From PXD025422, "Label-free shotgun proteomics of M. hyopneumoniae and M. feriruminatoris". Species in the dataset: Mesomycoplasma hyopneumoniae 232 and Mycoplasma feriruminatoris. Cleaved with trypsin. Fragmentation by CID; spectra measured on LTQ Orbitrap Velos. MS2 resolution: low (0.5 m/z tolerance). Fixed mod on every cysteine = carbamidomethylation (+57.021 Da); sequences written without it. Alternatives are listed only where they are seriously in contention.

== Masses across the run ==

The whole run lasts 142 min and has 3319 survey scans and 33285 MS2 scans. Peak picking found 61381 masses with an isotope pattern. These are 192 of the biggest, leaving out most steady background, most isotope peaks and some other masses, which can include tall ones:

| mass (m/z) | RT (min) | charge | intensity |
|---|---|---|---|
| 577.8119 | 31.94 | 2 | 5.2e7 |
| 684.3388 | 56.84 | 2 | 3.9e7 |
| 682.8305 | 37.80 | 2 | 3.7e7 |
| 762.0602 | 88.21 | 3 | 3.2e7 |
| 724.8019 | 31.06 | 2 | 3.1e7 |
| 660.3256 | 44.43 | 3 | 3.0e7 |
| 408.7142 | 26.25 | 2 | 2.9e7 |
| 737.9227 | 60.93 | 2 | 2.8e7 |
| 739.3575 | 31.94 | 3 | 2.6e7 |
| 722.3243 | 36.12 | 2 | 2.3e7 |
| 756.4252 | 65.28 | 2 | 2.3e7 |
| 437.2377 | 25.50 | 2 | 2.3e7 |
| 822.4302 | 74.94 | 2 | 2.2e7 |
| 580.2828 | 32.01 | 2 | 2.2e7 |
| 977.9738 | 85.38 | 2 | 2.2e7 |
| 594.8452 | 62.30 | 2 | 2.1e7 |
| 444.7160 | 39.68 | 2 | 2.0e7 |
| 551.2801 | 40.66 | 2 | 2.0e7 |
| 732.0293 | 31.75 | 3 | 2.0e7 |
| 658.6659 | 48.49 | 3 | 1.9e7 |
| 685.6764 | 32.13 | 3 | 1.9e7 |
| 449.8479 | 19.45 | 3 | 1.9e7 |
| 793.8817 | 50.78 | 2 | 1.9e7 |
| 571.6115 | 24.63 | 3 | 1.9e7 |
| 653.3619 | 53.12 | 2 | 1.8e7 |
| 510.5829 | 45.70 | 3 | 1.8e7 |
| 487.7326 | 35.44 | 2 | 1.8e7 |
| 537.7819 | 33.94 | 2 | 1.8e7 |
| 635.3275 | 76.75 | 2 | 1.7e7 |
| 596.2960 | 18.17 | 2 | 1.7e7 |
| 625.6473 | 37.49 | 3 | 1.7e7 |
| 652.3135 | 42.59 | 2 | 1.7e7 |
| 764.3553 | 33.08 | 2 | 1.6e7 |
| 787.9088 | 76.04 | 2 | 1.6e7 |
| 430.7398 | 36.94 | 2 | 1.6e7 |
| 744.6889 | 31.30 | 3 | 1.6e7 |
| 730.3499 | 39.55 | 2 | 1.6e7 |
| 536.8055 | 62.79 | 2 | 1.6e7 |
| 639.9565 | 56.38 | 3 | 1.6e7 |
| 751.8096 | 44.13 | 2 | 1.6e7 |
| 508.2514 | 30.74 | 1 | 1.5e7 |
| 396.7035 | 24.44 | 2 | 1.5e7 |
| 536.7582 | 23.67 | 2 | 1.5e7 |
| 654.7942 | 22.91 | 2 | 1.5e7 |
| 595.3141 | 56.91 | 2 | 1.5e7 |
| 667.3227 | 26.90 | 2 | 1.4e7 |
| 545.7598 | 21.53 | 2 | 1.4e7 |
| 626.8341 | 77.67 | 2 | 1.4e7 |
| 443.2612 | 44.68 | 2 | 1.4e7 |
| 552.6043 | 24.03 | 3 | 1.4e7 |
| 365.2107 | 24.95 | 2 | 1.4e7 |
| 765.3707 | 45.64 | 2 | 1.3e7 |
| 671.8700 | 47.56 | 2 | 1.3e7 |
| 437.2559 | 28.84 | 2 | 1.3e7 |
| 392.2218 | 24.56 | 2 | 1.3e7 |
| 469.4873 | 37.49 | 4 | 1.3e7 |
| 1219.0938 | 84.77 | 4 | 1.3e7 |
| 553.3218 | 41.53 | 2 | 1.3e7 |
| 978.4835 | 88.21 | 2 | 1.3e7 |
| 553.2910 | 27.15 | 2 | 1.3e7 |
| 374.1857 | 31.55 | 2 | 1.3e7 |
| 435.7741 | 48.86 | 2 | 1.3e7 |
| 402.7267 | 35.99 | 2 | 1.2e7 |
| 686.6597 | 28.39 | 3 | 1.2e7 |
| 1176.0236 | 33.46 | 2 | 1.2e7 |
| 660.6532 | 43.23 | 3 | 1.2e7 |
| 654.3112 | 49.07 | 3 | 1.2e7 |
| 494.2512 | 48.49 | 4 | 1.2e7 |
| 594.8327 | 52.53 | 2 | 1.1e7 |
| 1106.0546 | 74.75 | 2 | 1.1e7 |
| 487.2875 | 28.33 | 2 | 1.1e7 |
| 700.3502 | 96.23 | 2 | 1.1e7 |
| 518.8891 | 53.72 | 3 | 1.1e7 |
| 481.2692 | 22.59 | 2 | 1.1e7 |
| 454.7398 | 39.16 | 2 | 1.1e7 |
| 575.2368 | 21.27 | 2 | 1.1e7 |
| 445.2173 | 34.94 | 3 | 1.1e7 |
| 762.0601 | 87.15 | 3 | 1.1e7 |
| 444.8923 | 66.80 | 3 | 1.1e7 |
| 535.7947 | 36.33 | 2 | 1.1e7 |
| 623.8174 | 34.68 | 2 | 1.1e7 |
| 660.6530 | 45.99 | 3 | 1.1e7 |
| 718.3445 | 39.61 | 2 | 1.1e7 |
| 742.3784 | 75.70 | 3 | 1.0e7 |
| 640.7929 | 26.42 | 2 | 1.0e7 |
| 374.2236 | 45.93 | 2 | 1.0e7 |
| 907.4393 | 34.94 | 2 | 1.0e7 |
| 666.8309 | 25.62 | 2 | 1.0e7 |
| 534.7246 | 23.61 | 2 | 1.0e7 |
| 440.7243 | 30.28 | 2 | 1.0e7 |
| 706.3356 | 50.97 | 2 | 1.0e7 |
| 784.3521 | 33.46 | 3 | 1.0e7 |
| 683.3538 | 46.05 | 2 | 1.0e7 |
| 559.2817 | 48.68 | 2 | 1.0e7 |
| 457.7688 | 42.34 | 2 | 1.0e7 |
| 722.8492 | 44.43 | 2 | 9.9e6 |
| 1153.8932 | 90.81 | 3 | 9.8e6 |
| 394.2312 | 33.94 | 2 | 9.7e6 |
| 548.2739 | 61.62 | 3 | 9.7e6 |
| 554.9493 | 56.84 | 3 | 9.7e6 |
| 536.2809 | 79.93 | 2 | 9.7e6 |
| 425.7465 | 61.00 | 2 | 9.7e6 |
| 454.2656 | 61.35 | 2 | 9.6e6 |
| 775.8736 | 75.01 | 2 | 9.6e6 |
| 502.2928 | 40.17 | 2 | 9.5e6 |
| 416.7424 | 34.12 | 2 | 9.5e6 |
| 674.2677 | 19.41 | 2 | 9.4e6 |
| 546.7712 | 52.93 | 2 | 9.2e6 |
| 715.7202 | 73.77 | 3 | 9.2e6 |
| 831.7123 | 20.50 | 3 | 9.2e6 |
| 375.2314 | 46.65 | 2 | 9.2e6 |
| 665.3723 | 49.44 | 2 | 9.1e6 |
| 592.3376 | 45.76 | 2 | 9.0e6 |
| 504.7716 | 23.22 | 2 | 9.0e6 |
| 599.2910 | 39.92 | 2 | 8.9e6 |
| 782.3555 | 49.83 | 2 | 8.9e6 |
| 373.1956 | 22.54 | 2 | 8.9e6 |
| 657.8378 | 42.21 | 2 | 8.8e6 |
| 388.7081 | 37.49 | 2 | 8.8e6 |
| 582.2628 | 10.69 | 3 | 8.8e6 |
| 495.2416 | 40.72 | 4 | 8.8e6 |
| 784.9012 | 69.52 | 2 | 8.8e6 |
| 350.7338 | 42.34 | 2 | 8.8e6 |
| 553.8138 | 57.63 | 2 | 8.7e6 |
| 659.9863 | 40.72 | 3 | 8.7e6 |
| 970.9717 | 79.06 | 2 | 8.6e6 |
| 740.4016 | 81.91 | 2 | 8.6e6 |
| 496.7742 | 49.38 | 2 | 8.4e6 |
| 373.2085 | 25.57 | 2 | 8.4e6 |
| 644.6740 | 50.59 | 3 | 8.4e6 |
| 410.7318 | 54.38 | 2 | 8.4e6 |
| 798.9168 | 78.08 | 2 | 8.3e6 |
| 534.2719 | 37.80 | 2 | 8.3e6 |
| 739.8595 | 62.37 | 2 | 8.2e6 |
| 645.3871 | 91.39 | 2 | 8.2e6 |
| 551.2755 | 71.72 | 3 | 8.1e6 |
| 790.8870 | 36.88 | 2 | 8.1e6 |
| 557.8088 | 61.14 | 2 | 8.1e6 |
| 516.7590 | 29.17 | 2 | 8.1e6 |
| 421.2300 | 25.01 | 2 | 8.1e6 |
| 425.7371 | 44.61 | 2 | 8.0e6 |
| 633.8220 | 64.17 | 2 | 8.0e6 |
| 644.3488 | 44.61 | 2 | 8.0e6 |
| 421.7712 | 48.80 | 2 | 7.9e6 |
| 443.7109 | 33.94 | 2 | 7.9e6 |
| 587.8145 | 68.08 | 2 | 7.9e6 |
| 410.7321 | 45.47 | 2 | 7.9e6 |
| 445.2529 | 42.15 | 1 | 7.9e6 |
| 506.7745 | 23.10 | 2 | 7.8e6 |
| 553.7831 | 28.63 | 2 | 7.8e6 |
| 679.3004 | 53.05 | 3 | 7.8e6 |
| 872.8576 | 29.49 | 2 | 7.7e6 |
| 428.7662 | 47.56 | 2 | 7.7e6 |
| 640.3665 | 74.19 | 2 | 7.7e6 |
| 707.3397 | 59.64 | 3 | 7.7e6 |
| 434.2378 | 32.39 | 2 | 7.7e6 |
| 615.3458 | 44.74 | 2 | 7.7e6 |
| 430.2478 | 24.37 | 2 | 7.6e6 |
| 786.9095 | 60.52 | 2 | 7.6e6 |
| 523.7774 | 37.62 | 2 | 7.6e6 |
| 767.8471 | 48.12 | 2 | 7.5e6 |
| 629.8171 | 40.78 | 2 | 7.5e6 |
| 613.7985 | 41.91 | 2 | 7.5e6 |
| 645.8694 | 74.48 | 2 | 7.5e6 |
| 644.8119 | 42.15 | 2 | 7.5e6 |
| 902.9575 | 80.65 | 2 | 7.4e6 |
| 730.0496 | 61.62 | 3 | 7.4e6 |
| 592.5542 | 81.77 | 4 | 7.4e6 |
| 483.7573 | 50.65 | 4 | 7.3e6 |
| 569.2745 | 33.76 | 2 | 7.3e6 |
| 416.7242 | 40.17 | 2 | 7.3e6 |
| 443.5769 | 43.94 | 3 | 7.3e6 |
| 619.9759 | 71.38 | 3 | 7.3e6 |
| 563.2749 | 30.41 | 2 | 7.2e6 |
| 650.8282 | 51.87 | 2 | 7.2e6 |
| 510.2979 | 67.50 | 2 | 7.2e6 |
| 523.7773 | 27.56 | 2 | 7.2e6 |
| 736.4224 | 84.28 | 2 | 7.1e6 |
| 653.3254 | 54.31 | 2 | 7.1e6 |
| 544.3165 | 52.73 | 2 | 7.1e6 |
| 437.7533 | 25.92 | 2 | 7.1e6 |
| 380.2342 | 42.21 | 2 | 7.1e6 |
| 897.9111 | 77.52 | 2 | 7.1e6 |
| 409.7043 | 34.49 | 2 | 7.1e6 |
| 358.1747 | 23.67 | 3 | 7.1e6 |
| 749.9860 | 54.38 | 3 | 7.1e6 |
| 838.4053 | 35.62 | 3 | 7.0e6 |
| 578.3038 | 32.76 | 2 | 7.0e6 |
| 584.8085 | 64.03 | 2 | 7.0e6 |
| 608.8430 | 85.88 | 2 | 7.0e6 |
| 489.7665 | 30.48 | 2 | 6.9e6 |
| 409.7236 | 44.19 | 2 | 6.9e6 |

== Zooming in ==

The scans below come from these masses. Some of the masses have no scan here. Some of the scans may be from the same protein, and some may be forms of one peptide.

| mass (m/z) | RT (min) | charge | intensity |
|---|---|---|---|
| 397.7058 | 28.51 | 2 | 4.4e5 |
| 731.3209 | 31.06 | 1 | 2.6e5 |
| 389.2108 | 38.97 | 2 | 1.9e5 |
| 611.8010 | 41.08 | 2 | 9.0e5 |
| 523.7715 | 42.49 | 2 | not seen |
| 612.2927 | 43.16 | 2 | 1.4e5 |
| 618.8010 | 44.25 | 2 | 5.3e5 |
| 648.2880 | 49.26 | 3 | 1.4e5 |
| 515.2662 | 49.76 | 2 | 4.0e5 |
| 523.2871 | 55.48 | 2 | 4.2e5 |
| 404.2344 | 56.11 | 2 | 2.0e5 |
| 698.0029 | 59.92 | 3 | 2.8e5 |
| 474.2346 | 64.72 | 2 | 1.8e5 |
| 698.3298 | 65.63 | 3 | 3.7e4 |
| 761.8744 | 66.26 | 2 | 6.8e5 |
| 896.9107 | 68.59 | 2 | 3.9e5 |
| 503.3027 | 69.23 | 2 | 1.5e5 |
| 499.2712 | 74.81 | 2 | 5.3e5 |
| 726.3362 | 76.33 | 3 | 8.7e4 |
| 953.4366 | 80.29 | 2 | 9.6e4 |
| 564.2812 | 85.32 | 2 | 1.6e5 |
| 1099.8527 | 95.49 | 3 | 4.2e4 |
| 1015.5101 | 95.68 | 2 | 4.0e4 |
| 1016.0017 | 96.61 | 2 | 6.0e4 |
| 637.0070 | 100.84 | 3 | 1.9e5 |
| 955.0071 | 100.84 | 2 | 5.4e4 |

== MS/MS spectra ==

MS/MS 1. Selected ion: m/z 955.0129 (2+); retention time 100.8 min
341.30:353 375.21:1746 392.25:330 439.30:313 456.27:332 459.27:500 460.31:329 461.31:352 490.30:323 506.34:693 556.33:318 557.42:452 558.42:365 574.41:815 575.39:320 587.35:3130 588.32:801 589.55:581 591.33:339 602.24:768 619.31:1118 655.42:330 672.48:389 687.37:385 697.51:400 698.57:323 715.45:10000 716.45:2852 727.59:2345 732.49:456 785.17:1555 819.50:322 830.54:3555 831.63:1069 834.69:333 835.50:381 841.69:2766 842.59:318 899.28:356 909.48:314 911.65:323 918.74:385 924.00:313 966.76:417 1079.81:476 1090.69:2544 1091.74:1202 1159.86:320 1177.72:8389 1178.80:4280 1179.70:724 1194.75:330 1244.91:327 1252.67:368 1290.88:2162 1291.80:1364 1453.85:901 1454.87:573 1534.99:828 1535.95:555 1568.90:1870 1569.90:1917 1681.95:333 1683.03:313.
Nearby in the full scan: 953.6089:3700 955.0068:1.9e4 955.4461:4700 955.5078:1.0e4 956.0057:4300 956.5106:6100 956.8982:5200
First choice: NLIDYISFIDKPDSIR, 90%
Annotated peaks: [(715.45, "y6+"), (1177.72, "y10+"), (1178.80, "y10+ isotope"), (830.54, "y7+"), (587.35, "y5+"), (716.45, "y6+ isotope"), (841.69, "y14++"), (1090.69, "y9+"), (727.59, "y12++"), (1290.88, "y11+"), (1569.90, "y13+ isotope"), (1568.90, "y13+"), (375.21, "y3+"), (785.17, "y13++"), (1291.80, "y11+ isotope"), (1091.74, "y9+ isotope"), (619.31, "b5+"), (831.63, "y7+ isotope"), (1453.85, "y12+"), (1534.99, "b13+"), (588.32, "y5+ isotope"), (602.24, "b5-NH3+"), (1454.87, "y12+ isotope"), (1535.95, "b13+ isotope"), (1079.81, "b9+"), (732.49, "b6+"), (697.51, "y6-H2O+"), (341.30, "b3+"), (591.33, "a5+"), (1681.95, "y14+"), (456.27, "b4+"), (1194.75, "b10+"), (490.30, "y4+"), (819.50, "b7+"), (439.30, "b4-NH3+"), (1683.03, "y14+ isotope")]

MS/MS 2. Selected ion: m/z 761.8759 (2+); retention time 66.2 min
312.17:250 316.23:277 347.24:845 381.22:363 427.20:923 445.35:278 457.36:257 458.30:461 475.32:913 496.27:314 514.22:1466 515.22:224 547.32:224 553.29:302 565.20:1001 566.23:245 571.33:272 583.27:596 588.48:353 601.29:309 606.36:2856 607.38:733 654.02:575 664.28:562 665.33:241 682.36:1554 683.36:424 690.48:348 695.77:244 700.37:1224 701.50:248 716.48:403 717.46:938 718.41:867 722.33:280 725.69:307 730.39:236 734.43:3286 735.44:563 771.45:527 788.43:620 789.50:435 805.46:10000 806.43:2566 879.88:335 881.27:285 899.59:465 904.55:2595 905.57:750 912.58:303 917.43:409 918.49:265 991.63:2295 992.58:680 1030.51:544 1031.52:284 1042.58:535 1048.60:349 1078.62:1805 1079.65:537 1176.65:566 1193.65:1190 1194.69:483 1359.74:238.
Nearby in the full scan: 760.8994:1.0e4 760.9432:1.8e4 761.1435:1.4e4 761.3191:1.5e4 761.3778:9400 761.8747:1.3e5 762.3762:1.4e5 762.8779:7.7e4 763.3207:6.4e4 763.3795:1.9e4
First choice: ESLDSSVAQMQSLK, 99%
Annotated peaks: [(805.46, "y7+"), (734.43, "y6+"), (606.36, "y5+"), (904.55, "y8+"), (806.43, "y7+ isotope"), (991.63, "y9+"), (1078.62, "y10+"), (514.22, "b5-H2O+"), (700.37, "b7-H2O+"), (1193.65, "y11+"), (717.46, "y6-NH3+"), (427.20, "b4-H2O+"), (475.32, "y4+"), (718.41, "b7+"), (347.24, "y3+"), (905.57, "y8+ isotope"), (607.38, "y5+ isotope"), (992.58, "y9+ isotope"), (788.43, "y7-NH3+"), (654.02, "y12++"), (735.44, "y6+ isotope"), (1030.51, "b10-H2O+"), (1079.65, "y10+ isotope"), (771.45, "b8-H2O+"), (1194.69, "y11+ isotope"), (899.59, "b9-H2O+"), (458.30, "y4-NH3+"), (917.43, "b9+"), (716.48, "y6-H2O+"), (1048.60, "b10+"), (496.27, "y9++"), (601.29, "b6-H2O+"), (445.35, "b4+"), (918.49, "b9+ isotope"), (457.36, "y4-H2O+"), (312.17, "b3-H2O+"), (701.50, "b7-H2O+ isotope"), (1359.74, "b13-NH3+")]

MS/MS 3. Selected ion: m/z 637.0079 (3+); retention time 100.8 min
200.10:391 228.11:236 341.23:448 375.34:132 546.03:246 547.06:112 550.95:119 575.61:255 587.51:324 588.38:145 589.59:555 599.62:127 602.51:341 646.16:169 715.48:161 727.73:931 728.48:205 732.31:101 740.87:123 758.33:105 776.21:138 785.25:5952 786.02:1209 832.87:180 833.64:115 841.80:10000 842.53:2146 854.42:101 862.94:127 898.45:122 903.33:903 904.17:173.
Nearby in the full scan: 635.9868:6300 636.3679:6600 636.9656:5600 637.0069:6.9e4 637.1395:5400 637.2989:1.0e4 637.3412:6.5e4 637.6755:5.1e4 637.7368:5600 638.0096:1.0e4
The same neutral mass as scan 1, at another charge and at about the same time. Shared peaks include that scan's b3+, y5+, y12++, y13++ and y14++.
First choice: NLIDYISFIDKPDSIR, 99%
Annotated peaks: [(841.80, "y14++"), (785.25, "y13++"), (727.73, "y12++"), (589.59, "y10++"), (341.23, "b3+"), (200.10, "a2+"), (587.51, "y5+"), (546.03, "y9++"), (228.11, "b2+"), (588.38, "y5+ isotope")]

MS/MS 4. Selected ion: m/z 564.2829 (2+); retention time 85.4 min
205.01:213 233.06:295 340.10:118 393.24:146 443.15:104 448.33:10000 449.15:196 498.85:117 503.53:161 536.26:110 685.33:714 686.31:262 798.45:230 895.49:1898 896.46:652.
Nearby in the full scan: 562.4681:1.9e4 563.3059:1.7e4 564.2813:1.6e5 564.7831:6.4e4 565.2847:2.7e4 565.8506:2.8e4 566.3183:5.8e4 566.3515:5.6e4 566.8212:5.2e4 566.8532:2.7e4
First choice: MTPLEYFAR, 99%
Annotated peaks: [(448.33, "y7++"), (895.49, "y7+"), (685.33, "y5+"), (896.46, "y7+ isotope"), (233.06, "b2+"), (686.31, "y5+ isotope"), (798.45, "y6+"), (205.01, "a2+"), (393.24, "y3+"), (443.15, "b4+")]

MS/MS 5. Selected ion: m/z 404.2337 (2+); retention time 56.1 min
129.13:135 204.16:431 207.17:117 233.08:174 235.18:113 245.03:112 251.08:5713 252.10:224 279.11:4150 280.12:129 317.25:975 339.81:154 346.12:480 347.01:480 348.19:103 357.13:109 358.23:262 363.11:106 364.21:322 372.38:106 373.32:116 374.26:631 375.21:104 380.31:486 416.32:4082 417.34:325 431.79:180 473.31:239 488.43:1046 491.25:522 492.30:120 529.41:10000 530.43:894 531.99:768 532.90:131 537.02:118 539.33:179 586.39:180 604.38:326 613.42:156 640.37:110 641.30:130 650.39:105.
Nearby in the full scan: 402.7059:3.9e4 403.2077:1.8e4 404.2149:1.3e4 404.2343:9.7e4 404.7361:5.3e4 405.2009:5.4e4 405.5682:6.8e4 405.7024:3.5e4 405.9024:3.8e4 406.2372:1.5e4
First choice: DYIVLGK, 99%
Annotated peaks: [(529.41, "y5+"), (251.08, "a2+"), (279.11, "b2+"), (416.32, "y4+"), (317.25, "y3+"), (530.43, "y5+ isotope"), (374.26, "b3-H2O+"), (491.25, "b4+"), (204.16, "y2+"), (604.38, "b5+"), (417.34, "y4+ isotope"), (364.21, "a3+"), (473.31, "b4-H2O+"), (492.30, "b4+ isotope"), (375.21, "b3-H2O+ isotope")]

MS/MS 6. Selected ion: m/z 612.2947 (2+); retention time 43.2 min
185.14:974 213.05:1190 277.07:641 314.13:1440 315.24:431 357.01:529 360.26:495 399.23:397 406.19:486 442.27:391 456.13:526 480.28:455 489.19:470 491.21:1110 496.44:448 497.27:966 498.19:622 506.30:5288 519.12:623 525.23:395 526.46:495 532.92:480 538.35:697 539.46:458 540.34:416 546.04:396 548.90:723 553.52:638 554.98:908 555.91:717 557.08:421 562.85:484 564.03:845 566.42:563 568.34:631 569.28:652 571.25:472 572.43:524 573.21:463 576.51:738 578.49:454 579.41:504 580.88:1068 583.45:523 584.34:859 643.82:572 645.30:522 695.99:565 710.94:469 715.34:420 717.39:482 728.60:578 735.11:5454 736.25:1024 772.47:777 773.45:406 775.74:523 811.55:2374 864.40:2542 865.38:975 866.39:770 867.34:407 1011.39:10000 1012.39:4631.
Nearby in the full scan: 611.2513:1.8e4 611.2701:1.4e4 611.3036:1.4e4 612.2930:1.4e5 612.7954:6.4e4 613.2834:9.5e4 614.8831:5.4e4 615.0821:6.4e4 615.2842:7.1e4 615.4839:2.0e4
First choice: IVFEEN(deam)SQEK, 95%
Annotated peaks: [(1011.39, "y8+"), (735.11, "y6+"), (506.30, "y8++"), (1012.39, "y8+ isotope"), (864.40, "y7+"), (213.05, "b2+"), (491.21, "y4+"), (736.25, "y6+ isotope"), (865.38, "y7+ isotope"), (185.14, "a2+"), (497.27, "y8-H2O++"), (360.26, "b3+"), (489.19, "b4+"), (715.34, "b6-H2O+")]

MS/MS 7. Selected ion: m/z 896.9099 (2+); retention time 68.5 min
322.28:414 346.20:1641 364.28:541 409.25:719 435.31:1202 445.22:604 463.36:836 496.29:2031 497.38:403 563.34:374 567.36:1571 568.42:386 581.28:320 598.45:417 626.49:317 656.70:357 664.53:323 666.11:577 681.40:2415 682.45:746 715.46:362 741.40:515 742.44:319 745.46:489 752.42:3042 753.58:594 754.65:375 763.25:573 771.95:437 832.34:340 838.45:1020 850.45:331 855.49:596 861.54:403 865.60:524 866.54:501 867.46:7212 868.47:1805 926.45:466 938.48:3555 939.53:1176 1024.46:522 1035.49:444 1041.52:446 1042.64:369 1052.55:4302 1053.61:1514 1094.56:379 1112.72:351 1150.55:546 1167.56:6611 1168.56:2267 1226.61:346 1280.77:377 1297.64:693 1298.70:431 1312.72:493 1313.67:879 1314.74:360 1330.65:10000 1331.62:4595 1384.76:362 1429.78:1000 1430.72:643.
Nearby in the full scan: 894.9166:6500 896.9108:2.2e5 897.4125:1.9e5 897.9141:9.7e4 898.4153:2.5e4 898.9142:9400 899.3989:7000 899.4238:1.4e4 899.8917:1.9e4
First choice: YSLVYDNADANASSFR, 99%
Annotated peaks: [(1330.65, "y12+"), (867.46, "y8+"), (1167.56, "y11+"), (1331.62, "y12+ isotope"), (1052.55, "y10+"), (938.48, "y9+"), (752.42, "y7+"), (681.40, "y6+"), (1168.56, "y11+ isotope"), (496.29, "y4+"), (868.47, "y8+ isotope"), (346.20, "b3-H2O+"), (567.36, "y5+"), (1053.61, "y10+ isotope"), (435.31, "a4+"), (939.53, "y9+ isotope"), (838.45, "b7-NH3+"), (1429.78, "y13+"), (1313.67, "y12-NH3+"), (463.36, "b4+"), (682.45, "y6+ isotope"), (409.25, "y3+"), (1297.64, "b12+"), (1430.72, "y13+ isotope"), (445.22, "b4-H2O+"), (855.49, "b7+"), (753.58, "y7+ isotope"), (1150.55, "y11-NH3+"), (364.28, "b3+"), (1024.46, "b9-NH3+"), (741.40, "b6+"), (926.45, "b8+"), (1041.52, "b9+"), (1035.49, "y10-NH3+"), (771.95, "y14++"), (1298.70, "b12+ isotope"), (598.45, "a5+"), (322.28, "y2+"), (497.38, "y4+ isotope"), (568.42, "y5+ isotope"), (1094.56, "b10-H2O+"), (1042.64, "b9+ isotope"), (715.46, "y13++"), (1384.76, "b13+"), (1314.74, "y12-NH3+ isotope"), (1226.61, "b11+"), (850.45, "y8-NH3+"), (742.44, "b6+ isotope"), (626.49, "b5+")]

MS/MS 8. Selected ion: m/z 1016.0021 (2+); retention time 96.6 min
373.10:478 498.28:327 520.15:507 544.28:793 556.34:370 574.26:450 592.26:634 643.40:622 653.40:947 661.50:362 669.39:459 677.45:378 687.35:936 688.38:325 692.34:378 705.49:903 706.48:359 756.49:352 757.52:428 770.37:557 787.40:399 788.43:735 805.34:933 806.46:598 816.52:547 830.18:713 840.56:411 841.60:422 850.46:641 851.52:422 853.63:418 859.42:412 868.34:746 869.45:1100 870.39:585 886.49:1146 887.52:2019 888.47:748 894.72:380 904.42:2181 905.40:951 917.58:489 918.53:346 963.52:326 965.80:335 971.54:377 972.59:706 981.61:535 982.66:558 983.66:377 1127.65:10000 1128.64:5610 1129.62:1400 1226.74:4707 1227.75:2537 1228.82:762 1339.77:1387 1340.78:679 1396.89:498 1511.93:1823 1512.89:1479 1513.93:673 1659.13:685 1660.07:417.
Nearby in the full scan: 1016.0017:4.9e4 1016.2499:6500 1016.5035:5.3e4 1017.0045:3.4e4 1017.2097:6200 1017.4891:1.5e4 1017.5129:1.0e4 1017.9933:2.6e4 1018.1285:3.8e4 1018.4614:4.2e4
First choice: NEEFN(deam)GLVIPTYTELYK, 95%
Annotated peaks: [(1127.65, "y9+"), (1128.64, "y9+ isotope"), (1226.74, "y10+"), (1227.75, "y10+ isotope"), (904.42, "b8+"), (887.52, "b8-NH3+"), (1511.93, "y13+"), (1512.89, "y13+ isotope"), (1339.77, "y11+"), (886.49, "b8-H2O+"), (905.40, "b8+ isotope"), (653.40, "y5+"), (805.34, "b7+"), (888.47, "b8-NH3+ isotope"), (788.43, "b7-NH3+"), (830.18, "y14++"), (1340.78, "y11+ isotope"), (806.46, "b7+ isotope"), (816.52, "y6+"), (520.15, "b4+"), (1396.89, "y12+"), (917.58, "y7+"), (373.10, "b3+"), (787.40, "b7-H2O+"), (692.34, "b6+"), (756.49, "y13++"), (918.53, "y7+ isotope")]

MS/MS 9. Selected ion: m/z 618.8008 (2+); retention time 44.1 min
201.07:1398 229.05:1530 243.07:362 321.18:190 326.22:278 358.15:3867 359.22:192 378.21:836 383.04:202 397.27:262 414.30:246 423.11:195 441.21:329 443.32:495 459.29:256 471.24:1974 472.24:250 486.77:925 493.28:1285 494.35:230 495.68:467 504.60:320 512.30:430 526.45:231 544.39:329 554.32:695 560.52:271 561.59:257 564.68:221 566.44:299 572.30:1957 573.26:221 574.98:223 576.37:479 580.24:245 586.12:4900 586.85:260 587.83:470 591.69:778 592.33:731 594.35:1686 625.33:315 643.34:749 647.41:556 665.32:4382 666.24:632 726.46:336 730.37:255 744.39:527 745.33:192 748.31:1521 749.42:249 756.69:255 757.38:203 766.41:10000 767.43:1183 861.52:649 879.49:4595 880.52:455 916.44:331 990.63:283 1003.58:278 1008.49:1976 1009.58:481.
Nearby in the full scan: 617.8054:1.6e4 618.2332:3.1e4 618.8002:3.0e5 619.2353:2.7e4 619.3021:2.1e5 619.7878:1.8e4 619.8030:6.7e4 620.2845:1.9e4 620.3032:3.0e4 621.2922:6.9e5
First choice: DLEITATDGSSK, 99%
Annotated peaks: [(766.41, "y8+"), (879.49, "y9+"), (665.32, "y7+"), (358.15, "b3+"), (1008.49, "y10+"), (471.24, "b4+"), (572.30, "b5+"), (594.35, "y6+"), (229.05, "b2+"), (748.31, "y8-H2O+"), (201.07, "a2+"), (493.28, "y5+"), (767.43, "y8+ isotope"), (378.21, "y4+"), (643.34, "b6+"), (554.32, "b5-H2O+"), (861.52, "y9-H2O+"), (666.24, "y7+ isotope"), (744.39, "b7+"), (443.32, "a4+"), (1009.58, "y10+ isotope"), (576.37, "y6-H2O+"), (880.52, "y9+ isotope"), (726.46, "b7-H2O+"), (916.44, "b9+"), (544.39, "a5+"), (625.33, "b6-H2O+"), (1003.58, "b10+"), (472.24, "b4+ isotope"), (494.35, "y5+ isotope"), (573.26, "b5+ isotope"), (745.33, "b7+ isotope"), (359.22, "b3+ isotope"), (321.18, "y3+")]

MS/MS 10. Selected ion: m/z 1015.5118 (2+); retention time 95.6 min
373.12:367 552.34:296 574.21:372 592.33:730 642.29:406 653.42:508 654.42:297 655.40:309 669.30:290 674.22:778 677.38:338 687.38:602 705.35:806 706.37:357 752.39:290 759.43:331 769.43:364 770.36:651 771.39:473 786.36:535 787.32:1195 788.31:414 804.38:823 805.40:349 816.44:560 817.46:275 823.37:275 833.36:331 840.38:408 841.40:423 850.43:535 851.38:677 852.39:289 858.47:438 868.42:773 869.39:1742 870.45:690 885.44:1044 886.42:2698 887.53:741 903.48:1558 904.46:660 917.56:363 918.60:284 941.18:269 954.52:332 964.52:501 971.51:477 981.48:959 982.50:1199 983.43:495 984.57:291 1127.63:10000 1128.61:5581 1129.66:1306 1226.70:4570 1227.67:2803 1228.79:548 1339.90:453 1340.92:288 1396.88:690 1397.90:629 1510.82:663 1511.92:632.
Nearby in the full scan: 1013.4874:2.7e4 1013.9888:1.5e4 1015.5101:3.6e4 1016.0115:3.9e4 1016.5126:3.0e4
Compared with scan 8, the neutral mass is about 0.98 Da lighter. Recurring here: that scan's b3+, y5+, y6+, y7+, y9+, y10+, y11+ and y12+.
First choice: NEEFNGLVIPTYTELYK, 90%; or NEEFNGLVPITYTELYK, 10%
The order of two neighbouring residues is in doubt.
Annotated peaks under the best match: [(1127.63, "y9+"), (1128.61, "y9+ isotope"), (1226.70, "y10+"), (1227.67, "y10+ isotope"), (886.42, "b8-NH3+"), (903.48, "b8+"), (787.32, "b7-NH3+"), (885.44, "b8-H2O+"), (804.38, "b7+"), (674.22, "b6-NH3+"), (887.53, "b8-NH3+ isotope"), (1396.88, "y12+"), (1510.82, "y13+"), (904.46, "b8+ isotope"), (1511.92, "y13+ isotope"), (1397.90, "y12+ isotope"), (816.44, "y6+"), (786.36, "b7-H2O+"), (653.42, "y5+"), (1339.90, "y11+"), (788.31, "b7-NH3+ isotope"), (373.12, "b3+"), (917.56, "y7+"), (805.40, "b7+ isotope"), (552.34, "y4+"), (1340.92, "y11+ isotope"), (817.46, "y6+ isotope")]

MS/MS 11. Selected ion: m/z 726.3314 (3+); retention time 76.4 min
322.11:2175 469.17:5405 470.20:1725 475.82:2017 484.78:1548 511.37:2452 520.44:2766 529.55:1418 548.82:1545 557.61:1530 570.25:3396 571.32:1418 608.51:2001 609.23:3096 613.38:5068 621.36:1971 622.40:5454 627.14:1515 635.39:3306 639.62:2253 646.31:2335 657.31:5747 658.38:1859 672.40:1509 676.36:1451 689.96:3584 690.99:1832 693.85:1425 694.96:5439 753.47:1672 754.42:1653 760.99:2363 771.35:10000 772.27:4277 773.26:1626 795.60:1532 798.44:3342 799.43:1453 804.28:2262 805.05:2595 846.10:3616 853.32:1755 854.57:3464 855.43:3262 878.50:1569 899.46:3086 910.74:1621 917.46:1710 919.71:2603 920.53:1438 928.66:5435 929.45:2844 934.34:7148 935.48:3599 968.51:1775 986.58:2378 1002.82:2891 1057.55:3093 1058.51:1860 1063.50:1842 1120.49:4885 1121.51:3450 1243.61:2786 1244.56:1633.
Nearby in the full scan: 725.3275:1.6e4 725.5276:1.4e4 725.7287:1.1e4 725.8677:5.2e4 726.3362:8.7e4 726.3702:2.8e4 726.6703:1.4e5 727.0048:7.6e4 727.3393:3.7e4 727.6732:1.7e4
First choice: DRSIYYTSAGEYNSTFFR, 90%
Annotated peaks: [(771.35, "y6+"), (934.34, "y7+"), (657.31, "y5+"), (622.40, "b11++"), (694.96, "b12-H2O++"), (928.66, "b16++"), (469.17, "y3+"), (613.38, "b11-H2O++"), (1120.49, "y9+"), (772.27, "y6+ isotope"), (846.10, "b15-H2O++"), (935.48, "y7+ isotope"), (1121.51, "y9+ isotope"), (570.25, "y4+"), (798.44, "b6+"), (635.39, "b5+"), (1057.55, "b9+"), (899.46, "b7+"), (1243.61, "b11+"), (520.44, "b9-H2O++"), (986.58, "b8+"), (760.99, "b13++"), (804.28, "b14++"), (322.11, "y2+"), (1058.51, "b9+ isotope"), (658.38, "y5+ isotope"), (1063.50, "y8+"), (968.51, "b8-H2O+"), (853.32, "y14++"), (470.20, "y3+ isotope"), (917.46, "y7-NH3+"), (1244.56, "b11+ isotope"), (548.82, "b10-H2O++"), (557.61, "b10++"), (799.43, "b6+ isotope"), (529.55, "b9++"), (571.32, "y4+ isotope")]

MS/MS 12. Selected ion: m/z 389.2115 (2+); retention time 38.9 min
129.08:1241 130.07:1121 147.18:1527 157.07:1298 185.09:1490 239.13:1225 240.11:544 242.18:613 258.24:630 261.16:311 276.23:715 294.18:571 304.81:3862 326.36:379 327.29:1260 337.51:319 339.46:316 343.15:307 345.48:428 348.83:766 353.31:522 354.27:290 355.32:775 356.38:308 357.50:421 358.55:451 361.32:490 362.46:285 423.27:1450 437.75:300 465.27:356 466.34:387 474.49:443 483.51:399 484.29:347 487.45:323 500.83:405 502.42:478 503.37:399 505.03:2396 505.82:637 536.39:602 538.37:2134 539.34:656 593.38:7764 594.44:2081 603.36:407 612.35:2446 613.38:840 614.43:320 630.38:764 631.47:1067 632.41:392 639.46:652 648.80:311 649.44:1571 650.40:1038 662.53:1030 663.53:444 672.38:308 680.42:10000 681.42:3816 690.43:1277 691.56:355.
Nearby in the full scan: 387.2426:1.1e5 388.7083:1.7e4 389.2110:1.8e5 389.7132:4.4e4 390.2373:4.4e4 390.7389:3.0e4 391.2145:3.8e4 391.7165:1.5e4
First choice: PSGIFEK, 99%
Annotated peaks: [(680.42, "y6+"), (593.38, "y5+"), (681.42, "y6+ isotope"), (594.44, "y5+ isotope"), (147.18, "y1+"), (185.09, "b2+"), (423.27, "y3+"), (157.07, "a2+"), (327.29, "a4+"), (129.08, "y1-H2O+"), (631.47, "b6+"), (355.32, "b4+"), (276.23, "y2+"), (258.24, "y2-H2O+"), (242.18, "b3+"), (536.39, "y4+"), (502.42, "b5+"), (603.36, "a6+"), (632.41, "b6+ isotope")]

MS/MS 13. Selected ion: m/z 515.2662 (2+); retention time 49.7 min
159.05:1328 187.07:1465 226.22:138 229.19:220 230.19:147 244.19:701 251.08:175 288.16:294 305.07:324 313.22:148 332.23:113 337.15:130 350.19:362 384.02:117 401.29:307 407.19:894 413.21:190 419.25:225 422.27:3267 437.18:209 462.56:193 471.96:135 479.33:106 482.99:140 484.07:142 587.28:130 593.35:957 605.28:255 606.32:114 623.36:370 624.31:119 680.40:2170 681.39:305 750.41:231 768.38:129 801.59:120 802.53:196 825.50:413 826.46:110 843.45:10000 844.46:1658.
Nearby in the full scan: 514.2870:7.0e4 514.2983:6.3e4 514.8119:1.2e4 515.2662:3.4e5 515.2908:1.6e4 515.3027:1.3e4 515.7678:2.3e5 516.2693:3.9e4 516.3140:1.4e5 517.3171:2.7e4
First choice: SVYSVSYPK, 99%
Annotated peaks: [(843.45, "y7+"), (422.27, "y7++"), (680.40, "y6+"), (844.46, "y7+ isotope"), (187.07, "b2+"), (159.05, "a2+"), (593.35, "y5+"), (407.19, "y3+"), (244.19, "y2+"), (825.50, "y7-H2O+"), (623.36, "b6+"), (350.19, "b3+"), (681.39, "y6+ isotope"), (288.16, "y5-H2O++"), (605.28, "b6-H2O+"), (419.25, "b4-H2O+"), (437.18, "b4+"), (624.31, "b6+ isotope"), (606.32, "b6-H2O+ isotope")]

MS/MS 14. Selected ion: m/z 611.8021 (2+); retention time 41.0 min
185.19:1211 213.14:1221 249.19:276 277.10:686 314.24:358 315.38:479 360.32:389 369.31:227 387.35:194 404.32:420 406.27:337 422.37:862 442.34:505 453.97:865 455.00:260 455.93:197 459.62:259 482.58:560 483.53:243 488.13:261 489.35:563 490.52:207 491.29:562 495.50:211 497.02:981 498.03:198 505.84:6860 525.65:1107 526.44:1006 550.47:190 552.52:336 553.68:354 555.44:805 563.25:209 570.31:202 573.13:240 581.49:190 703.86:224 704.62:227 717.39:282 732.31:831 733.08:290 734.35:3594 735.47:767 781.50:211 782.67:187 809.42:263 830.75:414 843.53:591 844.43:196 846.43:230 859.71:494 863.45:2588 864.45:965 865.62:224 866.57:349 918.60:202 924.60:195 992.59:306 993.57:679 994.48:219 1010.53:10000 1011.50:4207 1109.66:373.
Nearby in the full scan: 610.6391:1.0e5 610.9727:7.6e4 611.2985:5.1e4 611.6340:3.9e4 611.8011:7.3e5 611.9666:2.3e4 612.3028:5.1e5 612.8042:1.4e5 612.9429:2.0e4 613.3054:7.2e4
Against scan 6, this peptide measures about 0.99 Da lighter. Shared peaks include scan 6's b2+, b3+, b4+, y4+ and y8++.
First choice: IVFEENSQEK, 99%
Annotated peaks: [(1010.53, "y8+"), (505.84, "y8++"), (1011.50, "y8+ isotope"), (734.35, "y6+"), (863.45, "y7+"), (213.14, "b2+"), (185.19, "a2+"), (497.02, "y8-H2O++"), (864.45, "y7+ isotope"), (732.31, "b6+"), (555.44, "y9++"), (735.47, "y6+ isotope"), (489.35, "b4+"), (491.29, "y4+"), (404.32, "y3+"), (360.32, "b3+"), (1109.66, "y9+"), (717.39, "y6-NH3+"), (846.43, "y7-NH3+"), (490.52, "b4+ isotope")]

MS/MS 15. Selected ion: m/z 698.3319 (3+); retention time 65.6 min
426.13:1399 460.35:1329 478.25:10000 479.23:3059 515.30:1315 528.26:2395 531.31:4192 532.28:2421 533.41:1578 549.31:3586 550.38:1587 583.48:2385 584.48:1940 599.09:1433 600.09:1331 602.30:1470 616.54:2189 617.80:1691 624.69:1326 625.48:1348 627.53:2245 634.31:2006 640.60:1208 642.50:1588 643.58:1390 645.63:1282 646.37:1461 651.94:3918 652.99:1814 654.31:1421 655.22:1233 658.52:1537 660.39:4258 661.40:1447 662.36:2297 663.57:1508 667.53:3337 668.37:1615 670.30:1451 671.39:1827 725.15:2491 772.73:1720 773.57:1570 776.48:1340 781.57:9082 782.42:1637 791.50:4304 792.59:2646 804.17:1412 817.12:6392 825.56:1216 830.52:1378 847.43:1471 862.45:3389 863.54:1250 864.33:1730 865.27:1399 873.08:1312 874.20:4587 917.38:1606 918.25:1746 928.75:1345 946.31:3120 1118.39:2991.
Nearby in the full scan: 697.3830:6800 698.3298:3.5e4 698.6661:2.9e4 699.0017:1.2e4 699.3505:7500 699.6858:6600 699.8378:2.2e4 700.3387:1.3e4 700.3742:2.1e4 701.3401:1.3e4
First choice: N(deam)SGSNALNDDELALEAPPHK, 60%; or NSGSN(deam)ALNDDELALEAPPHK, 20%; or NSGSNALN(deam)DDELALEAPPHK, 5%
The doubt is over which residue is modified.
Annotated peaks under the best match: [(478.25, "y4+"), (781.57, "y14++"), (817.12, "y15++"), (874.20, "y16++ or b9+"), (791.50, "y7+"), (531.31, "y5-H2O+"), (651.94, "b13++"), (549.31, "y5+"), (862.45, "y8+"), (667.53, "y12++"), (946.31, "y18++"), (479.23, "y4+ isotope"), (1118.39, "b11+"), (792.59, "y7+ isotope"), (917.38, "y17++"), (550.38, "y5+ isotope"), (863.54, "y8+ isotope")]

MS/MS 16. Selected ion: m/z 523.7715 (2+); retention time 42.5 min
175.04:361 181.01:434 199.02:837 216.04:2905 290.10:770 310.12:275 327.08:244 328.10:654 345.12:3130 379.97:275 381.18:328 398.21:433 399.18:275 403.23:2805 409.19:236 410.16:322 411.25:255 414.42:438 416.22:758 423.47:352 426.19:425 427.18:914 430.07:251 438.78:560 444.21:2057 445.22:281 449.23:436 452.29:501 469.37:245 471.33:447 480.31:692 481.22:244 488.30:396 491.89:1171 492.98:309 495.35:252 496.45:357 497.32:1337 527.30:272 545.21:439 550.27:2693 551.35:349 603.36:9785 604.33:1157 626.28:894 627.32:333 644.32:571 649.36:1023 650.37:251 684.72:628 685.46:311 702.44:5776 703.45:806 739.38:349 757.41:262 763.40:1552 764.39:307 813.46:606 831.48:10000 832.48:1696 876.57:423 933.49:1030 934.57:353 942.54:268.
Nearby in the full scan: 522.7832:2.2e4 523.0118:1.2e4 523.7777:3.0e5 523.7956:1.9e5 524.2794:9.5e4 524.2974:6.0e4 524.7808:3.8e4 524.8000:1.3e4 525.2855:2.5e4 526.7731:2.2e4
First choice: SQEVTVLDR, 90%
Annotated peaks: [(831.48, "y7+"), (603.36, "y5+"), (702.44, "y6+"), (345.12, "b3+"), (216.04, "b2+"), (403.23, "y3+"), (444.21, "b4+"), (832.48, "y7+ isotope"), (604.33, "y5+ isotope"), (427.18, "b4-NH3+"), (626.28, "b6-H2O+"), (199.02, "b2-NH3+"), (703.45, "y6+ isotope"), (290.10, "y2+"), (480.31, "y8++"), (328.10, "b3-NH3+"), (813.46, "y7-H2O+"), (644.32, "b6+"), (545.21, "b5+"), (426.19, "b4-H2O+"), (175.04, "y1+"), (739.38, "b7-H2O+"), (685.46, "y6-NH3+"), (445.22, "b4+ isotope"), (527.30, "b5-H2O+"), (942.54, "y8-NH3+"), (757.41, "b7+"), (327.08, "b3-H2O+")]

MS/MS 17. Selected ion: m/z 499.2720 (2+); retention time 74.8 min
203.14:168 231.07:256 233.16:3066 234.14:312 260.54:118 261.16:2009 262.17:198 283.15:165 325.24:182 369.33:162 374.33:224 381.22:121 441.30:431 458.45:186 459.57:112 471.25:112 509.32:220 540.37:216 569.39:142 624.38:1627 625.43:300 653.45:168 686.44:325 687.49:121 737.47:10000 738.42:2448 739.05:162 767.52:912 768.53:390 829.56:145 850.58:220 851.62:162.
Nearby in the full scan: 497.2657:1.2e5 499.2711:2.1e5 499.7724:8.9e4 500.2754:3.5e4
First choice: FILDQFSK, 99%
Annotated peaks: [(737.47, "y6+"), (233.16, "a2+"), (738.42, "y6+ isotope"), (261.16, "b2+"), (624.38, "y5+"), (625.43, "y5+ isotope"), (374.33, "b3+"), (850.58, "y7+"), (509.32, "y4+")]

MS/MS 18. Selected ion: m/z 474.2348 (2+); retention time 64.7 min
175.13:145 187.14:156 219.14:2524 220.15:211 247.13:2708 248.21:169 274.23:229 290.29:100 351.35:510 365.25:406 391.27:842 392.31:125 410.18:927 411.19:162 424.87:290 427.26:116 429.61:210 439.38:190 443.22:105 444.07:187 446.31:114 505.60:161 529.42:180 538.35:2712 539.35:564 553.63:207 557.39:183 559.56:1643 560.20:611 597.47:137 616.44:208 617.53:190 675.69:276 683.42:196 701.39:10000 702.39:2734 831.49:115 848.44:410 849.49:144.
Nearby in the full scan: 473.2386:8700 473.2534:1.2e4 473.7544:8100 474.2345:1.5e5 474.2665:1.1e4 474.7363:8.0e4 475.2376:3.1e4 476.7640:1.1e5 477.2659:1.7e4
First choice: VFYFTDR, 99%
Annotated peaks: [(701.39, "y5+"), (702.39, "y5+ isotope"), (538.35, "y4+"), (247.13, "b2+"), (219.14, "a2+"), (410.18, "b3+"), (391.27, "y3+"), (351.35, "y5++"), (848.44, "y6+"), (424.87, "y6++"), (411.19, "b3+ isotope"), (175.13, "y1+"), (849.49, "y6+ isotope")]

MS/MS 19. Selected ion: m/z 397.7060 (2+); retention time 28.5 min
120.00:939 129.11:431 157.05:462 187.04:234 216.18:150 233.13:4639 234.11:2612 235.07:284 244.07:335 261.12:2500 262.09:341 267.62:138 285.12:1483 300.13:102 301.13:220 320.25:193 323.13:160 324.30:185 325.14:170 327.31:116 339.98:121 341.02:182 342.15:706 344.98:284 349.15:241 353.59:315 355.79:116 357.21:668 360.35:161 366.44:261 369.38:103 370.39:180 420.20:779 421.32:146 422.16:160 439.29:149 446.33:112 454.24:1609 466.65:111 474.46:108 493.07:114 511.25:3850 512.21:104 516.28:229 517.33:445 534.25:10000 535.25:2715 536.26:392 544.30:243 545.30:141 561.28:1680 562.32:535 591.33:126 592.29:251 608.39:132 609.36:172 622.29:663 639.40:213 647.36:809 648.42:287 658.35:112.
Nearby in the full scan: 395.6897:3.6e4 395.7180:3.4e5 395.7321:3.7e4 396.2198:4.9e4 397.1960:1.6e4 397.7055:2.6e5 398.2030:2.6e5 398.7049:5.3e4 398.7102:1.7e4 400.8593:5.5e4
First choice: FLNADSK, 98%
Annotated peaks: [(534.25, "y5+"), (233.13, "a2+"), (535.25, "y5+ isotope"), (234.11, "y2+"), (261.12, "b2+"), (561.28, "b5+"), (647.36, "y6+"), (420.20, "y4+"), (357.21, "b3-H2O+"), (562.32, "b5+ isotope"), (129.11, "y1-H2O+"), (544.30, "b5-NH3+"), (349.15, "y3+"), (516.28, "y5-H2O+"), (421.32, "y4+ isotope")]

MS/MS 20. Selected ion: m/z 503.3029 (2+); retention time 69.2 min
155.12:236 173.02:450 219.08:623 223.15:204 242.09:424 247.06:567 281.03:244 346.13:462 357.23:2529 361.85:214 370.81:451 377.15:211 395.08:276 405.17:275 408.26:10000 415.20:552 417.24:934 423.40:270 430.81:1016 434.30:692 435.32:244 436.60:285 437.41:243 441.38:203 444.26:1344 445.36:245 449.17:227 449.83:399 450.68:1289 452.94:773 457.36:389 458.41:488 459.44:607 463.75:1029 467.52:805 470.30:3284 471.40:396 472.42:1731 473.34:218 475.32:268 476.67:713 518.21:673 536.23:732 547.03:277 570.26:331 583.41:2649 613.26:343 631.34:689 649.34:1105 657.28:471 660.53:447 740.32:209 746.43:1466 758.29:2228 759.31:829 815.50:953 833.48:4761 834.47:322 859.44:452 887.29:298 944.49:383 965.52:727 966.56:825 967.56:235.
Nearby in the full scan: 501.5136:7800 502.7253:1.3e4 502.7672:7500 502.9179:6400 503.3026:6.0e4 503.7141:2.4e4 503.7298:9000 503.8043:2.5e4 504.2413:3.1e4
First choice: ATSYLLPIK, 99%
Annotated peaks: [(408.26, "y7-H2O++"), (833.48, "y7+"), (470.30, "y4+"), (583.41, "y5+"), (357.23, "y3+"), (746.43, "y6+ or b7+"), (649.34, "b6+"), (815.50, "y7-H2O+"), (417.24, "y7++"), (536.23, "b5+"), (631.34, "b6-H2O+"), (518.21, "b5-H2O+"), (859.44, "b8+"), (173.02, "b2+"), (471.40, "y4+ isotope"), (834.47, "y7+ isotope"), (405.17, "b4-H2O+"), (155.12, "b2-H2O+")]

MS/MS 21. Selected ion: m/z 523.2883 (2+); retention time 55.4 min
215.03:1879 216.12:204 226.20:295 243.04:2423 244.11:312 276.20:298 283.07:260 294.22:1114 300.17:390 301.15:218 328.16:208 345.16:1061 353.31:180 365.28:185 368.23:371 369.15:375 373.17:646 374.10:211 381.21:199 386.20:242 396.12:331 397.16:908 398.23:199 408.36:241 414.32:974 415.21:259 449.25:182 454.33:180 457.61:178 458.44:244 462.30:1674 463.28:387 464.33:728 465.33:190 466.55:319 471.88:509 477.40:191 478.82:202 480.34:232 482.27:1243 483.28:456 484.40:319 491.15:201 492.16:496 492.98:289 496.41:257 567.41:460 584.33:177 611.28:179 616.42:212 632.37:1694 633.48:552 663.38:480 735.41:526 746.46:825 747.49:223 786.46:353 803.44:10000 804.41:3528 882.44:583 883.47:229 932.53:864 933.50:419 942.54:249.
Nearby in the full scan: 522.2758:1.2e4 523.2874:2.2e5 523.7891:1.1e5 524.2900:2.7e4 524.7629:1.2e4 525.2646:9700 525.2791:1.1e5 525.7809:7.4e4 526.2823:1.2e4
First choice: LEGNLGPAFK, 98%
Annotated peaks: [(803.44, "y8+"), (804.41, "y8+ isotope"), (243.04, "b2+"), (215.03, "a2+"), (632.37, "y6+"), (462.30, "y4+"), (294.22, "y2+"), (414.32, "b4+"), (397.16, "b4-NH3+"), (932.53, "y9+"), (746.46, "y7+"), (882.44, "b9-NH3+"), (633.48, "y6+ isotope"), (735.41, "b8-NH3+"), (663.38, "b7-H2O+"), (933.50, "y9+ isotope"), (300.17, "b3+"), (463.28, "y4+ isotope"), (786.46, "y8-NH3+"), (396.12, "b4-H2O+"), (276.20, "y2-H2O+"), (415.21, "b4+ isotope"), (386.20, "a4+"), (883.47, "b9-NH3+ isotope"), (747.49, "y7+ isotope"), (398.23, "b4-NH3+ isotope"), (365.28, "y3+"), (584.33, "b6+")]

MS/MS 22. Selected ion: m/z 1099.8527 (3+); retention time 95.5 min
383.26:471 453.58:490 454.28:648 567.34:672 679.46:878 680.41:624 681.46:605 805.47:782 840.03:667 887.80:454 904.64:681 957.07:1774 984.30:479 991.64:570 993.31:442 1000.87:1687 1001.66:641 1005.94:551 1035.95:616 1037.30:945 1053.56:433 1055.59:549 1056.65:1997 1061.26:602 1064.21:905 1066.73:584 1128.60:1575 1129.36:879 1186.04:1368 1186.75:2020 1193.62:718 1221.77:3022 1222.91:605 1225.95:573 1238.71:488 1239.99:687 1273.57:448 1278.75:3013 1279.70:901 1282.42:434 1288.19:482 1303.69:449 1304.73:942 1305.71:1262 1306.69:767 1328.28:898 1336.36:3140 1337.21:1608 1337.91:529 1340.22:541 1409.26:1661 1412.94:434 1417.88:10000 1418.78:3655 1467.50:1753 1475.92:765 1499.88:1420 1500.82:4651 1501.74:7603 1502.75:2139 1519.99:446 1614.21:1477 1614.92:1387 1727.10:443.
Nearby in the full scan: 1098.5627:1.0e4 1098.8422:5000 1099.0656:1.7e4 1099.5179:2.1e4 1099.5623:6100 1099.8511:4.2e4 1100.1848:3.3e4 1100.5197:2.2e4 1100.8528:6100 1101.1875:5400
First choice: YSLVYDNADANASSFRESLDSSVAQMQSLK picked at isotope +1, 95%
Annotated peaks: [(1417.88, "y26++"), (1336.36, "y25++"), (1221.77, "y23++"), (1278.75, "y24++"), (957.07, "y17++"), (1467.50, "y27++"), (1000.87, "y18++"), (1128.60, "y21++"), (1186.04, "y22++"), (805.47, "y7+"), (1475.92, "b27++"), (1193.62, "y11+"), (840.03, "y15++"), (1035.95, "y19++"), (1282.42, "b24++")]

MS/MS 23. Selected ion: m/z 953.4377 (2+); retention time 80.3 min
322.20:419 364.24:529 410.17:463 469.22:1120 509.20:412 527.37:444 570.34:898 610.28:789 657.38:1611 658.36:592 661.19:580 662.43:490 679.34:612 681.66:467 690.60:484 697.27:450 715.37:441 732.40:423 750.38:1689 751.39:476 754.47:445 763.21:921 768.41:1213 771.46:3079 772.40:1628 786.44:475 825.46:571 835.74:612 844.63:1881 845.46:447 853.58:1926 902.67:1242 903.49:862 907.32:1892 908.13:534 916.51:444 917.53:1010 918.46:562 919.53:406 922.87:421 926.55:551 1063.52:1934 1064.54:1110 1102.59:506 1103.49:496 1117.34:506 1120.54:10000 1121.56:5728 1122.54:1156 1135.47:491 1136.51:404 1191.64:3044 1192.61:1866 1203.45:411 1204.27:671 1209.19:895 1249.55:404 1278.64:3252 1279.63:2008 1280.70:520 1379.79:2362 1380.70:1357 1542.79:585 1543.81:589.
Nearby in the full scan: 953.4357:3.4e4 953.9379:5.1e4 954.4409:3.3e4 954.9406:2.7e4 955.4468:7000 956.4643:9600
Compared with scan 11, this peptide measures about 271.11 Da lighter. Recurring here: scan 11's y2+, y3+, y4+, y5+, y6+, y8+, y9+ and y14++. Moved by the same mass: scan 11's b5+ to 364.24 (b3+ here), b6+ to 527.37 (b4+ here), b8+ to 715.37 (b6+ here), b9+ to 786.44 (b7+ here).
First choice: SIYYTSAGEYNSTFFR, 99%
Annotated peaks: [(1120.54, "y9+"), (1121.56, "y9+ isotope"), (1278.64, "y11+"), (771.46, "y6+"), (1191.64, "y10+"), (1379.79, "y12+"), (1279.63, "y11+ isotope"), (1063.52, "y8+"), (853.58, "y14++"), (844.63, "y14-H2O++"), (1192.61, "y10+ isotope"), (772.40, "y6+ isotope"), (657.38, "y5+"), (1380.70, "y12+ isotope"), (768.41, "b7-H2O+"), (469.22, "y3+"), (1064.54, "y8+ isotope"), (917.53, "y7-NH3+"), (570.34, "y4+"), (610.28, "b5-H2O+"), (658.36, "y5+ isotope"), (1543.81, "y13+ isotope"), (1542.79, "y13+"), (825.46, "b8-H2O+"), (918.46, "y7-NH3+ isotope"), (364.24, "b3+"), (1102.59, "y9-H2O+"), (1135.47, "b10+"), (690.60, "y12++"), (786.44, "b7+"), (697.27, "b6-H2O+"), (754.47, "y6-NH3+"), (527.37, "b4+"), (916.51, "y7-H2O+"), (715.37, "b6+"), (322.20, "y2+"), (509.20, "b4-H2O+"), (1136.51, "b10+ isotope"), (1249.55, "b11+")]

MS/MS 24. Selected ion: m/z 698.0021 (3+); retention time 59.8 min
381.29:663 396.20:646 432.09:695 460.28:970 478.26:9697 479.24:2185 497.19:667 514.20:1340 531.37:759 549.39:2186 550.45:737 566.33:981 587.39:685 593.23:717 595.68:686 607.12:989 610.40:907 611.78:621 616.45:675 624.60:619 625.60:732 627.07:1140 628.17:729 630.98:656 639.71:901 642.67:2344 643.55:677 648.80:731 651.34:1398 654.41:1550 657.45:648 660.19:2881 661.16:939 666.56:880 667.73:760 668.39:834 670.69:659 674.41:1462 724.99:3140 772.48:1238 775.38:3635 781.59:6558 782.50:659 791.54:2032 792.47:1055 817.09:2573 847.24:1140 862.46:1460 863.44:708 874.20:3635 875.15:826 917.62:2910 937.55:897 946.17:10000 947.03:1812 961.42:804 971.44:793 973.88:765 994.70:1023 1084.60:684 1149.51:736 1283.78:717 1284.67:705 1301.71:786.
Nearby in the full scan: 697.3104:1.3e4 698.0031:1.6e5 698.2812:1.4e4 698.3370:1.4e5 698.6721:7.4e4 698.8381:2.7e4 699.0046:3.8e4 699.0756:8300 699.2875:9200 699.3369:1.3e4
First choice: NSGSNALNDDELALEAPPHK, 99%
Annotated peaks: [(946.17, "y18++"), (478.26, "y4+"), (781.59, "y14++"), (874.20, "y16++"), (724.99, "y13++"), (917.62, "y17++"), (660.19, "y19+++ or y6-H2O+"), (817.09, "y15++"), (549.39, "y5+"), (479.24, "y4+ isotope"), (791.54, "y7+"), (862.46, "y8+"), (651.34, "b13++"), (514.20, "b6-NH3+"), (772.48, "b15++ or y14-H2O++"), (792.47, "y7+ isotope"), (460.28, "b5+ or y4-H2O+"), (610.40, "y11++"), (971.44, "b10-NH3+"), (1301.71, "b13+"), (550.45, "y5+ isotope"), (863.44, "y8+ isotope"), (381.29, "y3+")]

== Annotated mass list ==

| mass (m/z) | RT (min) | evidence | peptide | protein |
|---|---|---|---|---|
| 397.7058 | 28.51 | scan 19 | FLNADSK | mhp378 |
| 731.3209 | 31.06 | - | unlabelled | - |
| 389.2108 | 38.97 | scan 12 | PSGIFEK | mhp378 |
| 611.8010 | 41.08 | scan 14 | IVFEENSQEK | mhp378 |
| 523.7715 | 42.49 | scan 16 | SQEVTVLDR | mhp378 |
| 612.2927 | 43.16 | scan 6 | IVFEEN(deam)SQEK | mhp378 |
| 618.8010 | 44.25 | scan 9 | DLEITATDGSSK | mhp378 |
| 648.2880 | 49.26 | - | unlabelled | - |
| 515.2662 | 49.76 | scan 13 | SVYSVSYPK | mhp378 |
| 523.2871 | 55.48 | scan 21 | LEGNLGPAFK | mhp378 |
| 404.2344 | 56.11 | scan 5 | DYIVLGK | mhp378 |
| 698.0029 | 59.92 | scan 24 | NSGSNALNDDELALEAPPHK | mhp378 |
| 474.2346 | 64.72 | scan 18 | VFYFTDR | mhp378 |
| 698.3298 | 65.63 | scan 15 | N(deam)SGSNALNDDELALEAPPHK (site uncertain) | mhp378 |
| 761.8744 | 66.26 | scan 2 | ESLDSSVAQMQSLK | mhp378 |
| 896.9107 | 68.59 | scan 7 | YSLVYDNADANASSFR | mhp378 |
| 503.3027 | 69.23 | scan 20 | ATSYLLPIK | mhp378 |
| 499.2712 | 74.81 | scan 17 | FILDQFSK | mhp378 |
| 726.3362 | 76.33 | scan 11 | DRSIYYTSAGEYNSTFFR | mhp378 |
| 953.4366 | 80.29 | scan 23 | SIYYTSAGEYNSTFFR | mhp378 |
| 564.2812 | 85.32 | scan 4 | MTPLEYFAR | mhp378 |
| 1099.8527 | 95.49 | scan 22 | YSLVYDNADANASSFRESLDSSVAQMQSLK picked at isotope +1 | mhp378 |
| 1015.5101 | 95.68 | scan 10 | NEEFNGLVIPTYTELYK | mhp378 |
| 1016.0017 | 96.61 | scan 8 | NEEFN(deam)GLVIPTYTELYK | mhp378 |
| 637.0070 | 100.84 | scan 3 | NLIDYISFIDKPDSIR | mhp378 |
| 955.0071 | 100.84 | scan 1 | NLIDYISFIDKPDSIR | mhp378 |

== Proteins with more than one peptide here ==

- Scans 1, 2, 3, 4, 5, 6, 7, 8, 9, 10, 11, 12, 13, 14, 15, 16, 17, 18, 19, 20, 21, 22, 23 and 24: 20 peptides of Lipoprotein (mhp378, Q600S6, Mesomycoplasma hyopneumoniae). These scans cover residues 328-336, 339-354, 371-388, 426-434, 450-461, 484-490, 494-507, 513-549, 591-618, 635-649, 652-681 and 697-706 of its 708 residues.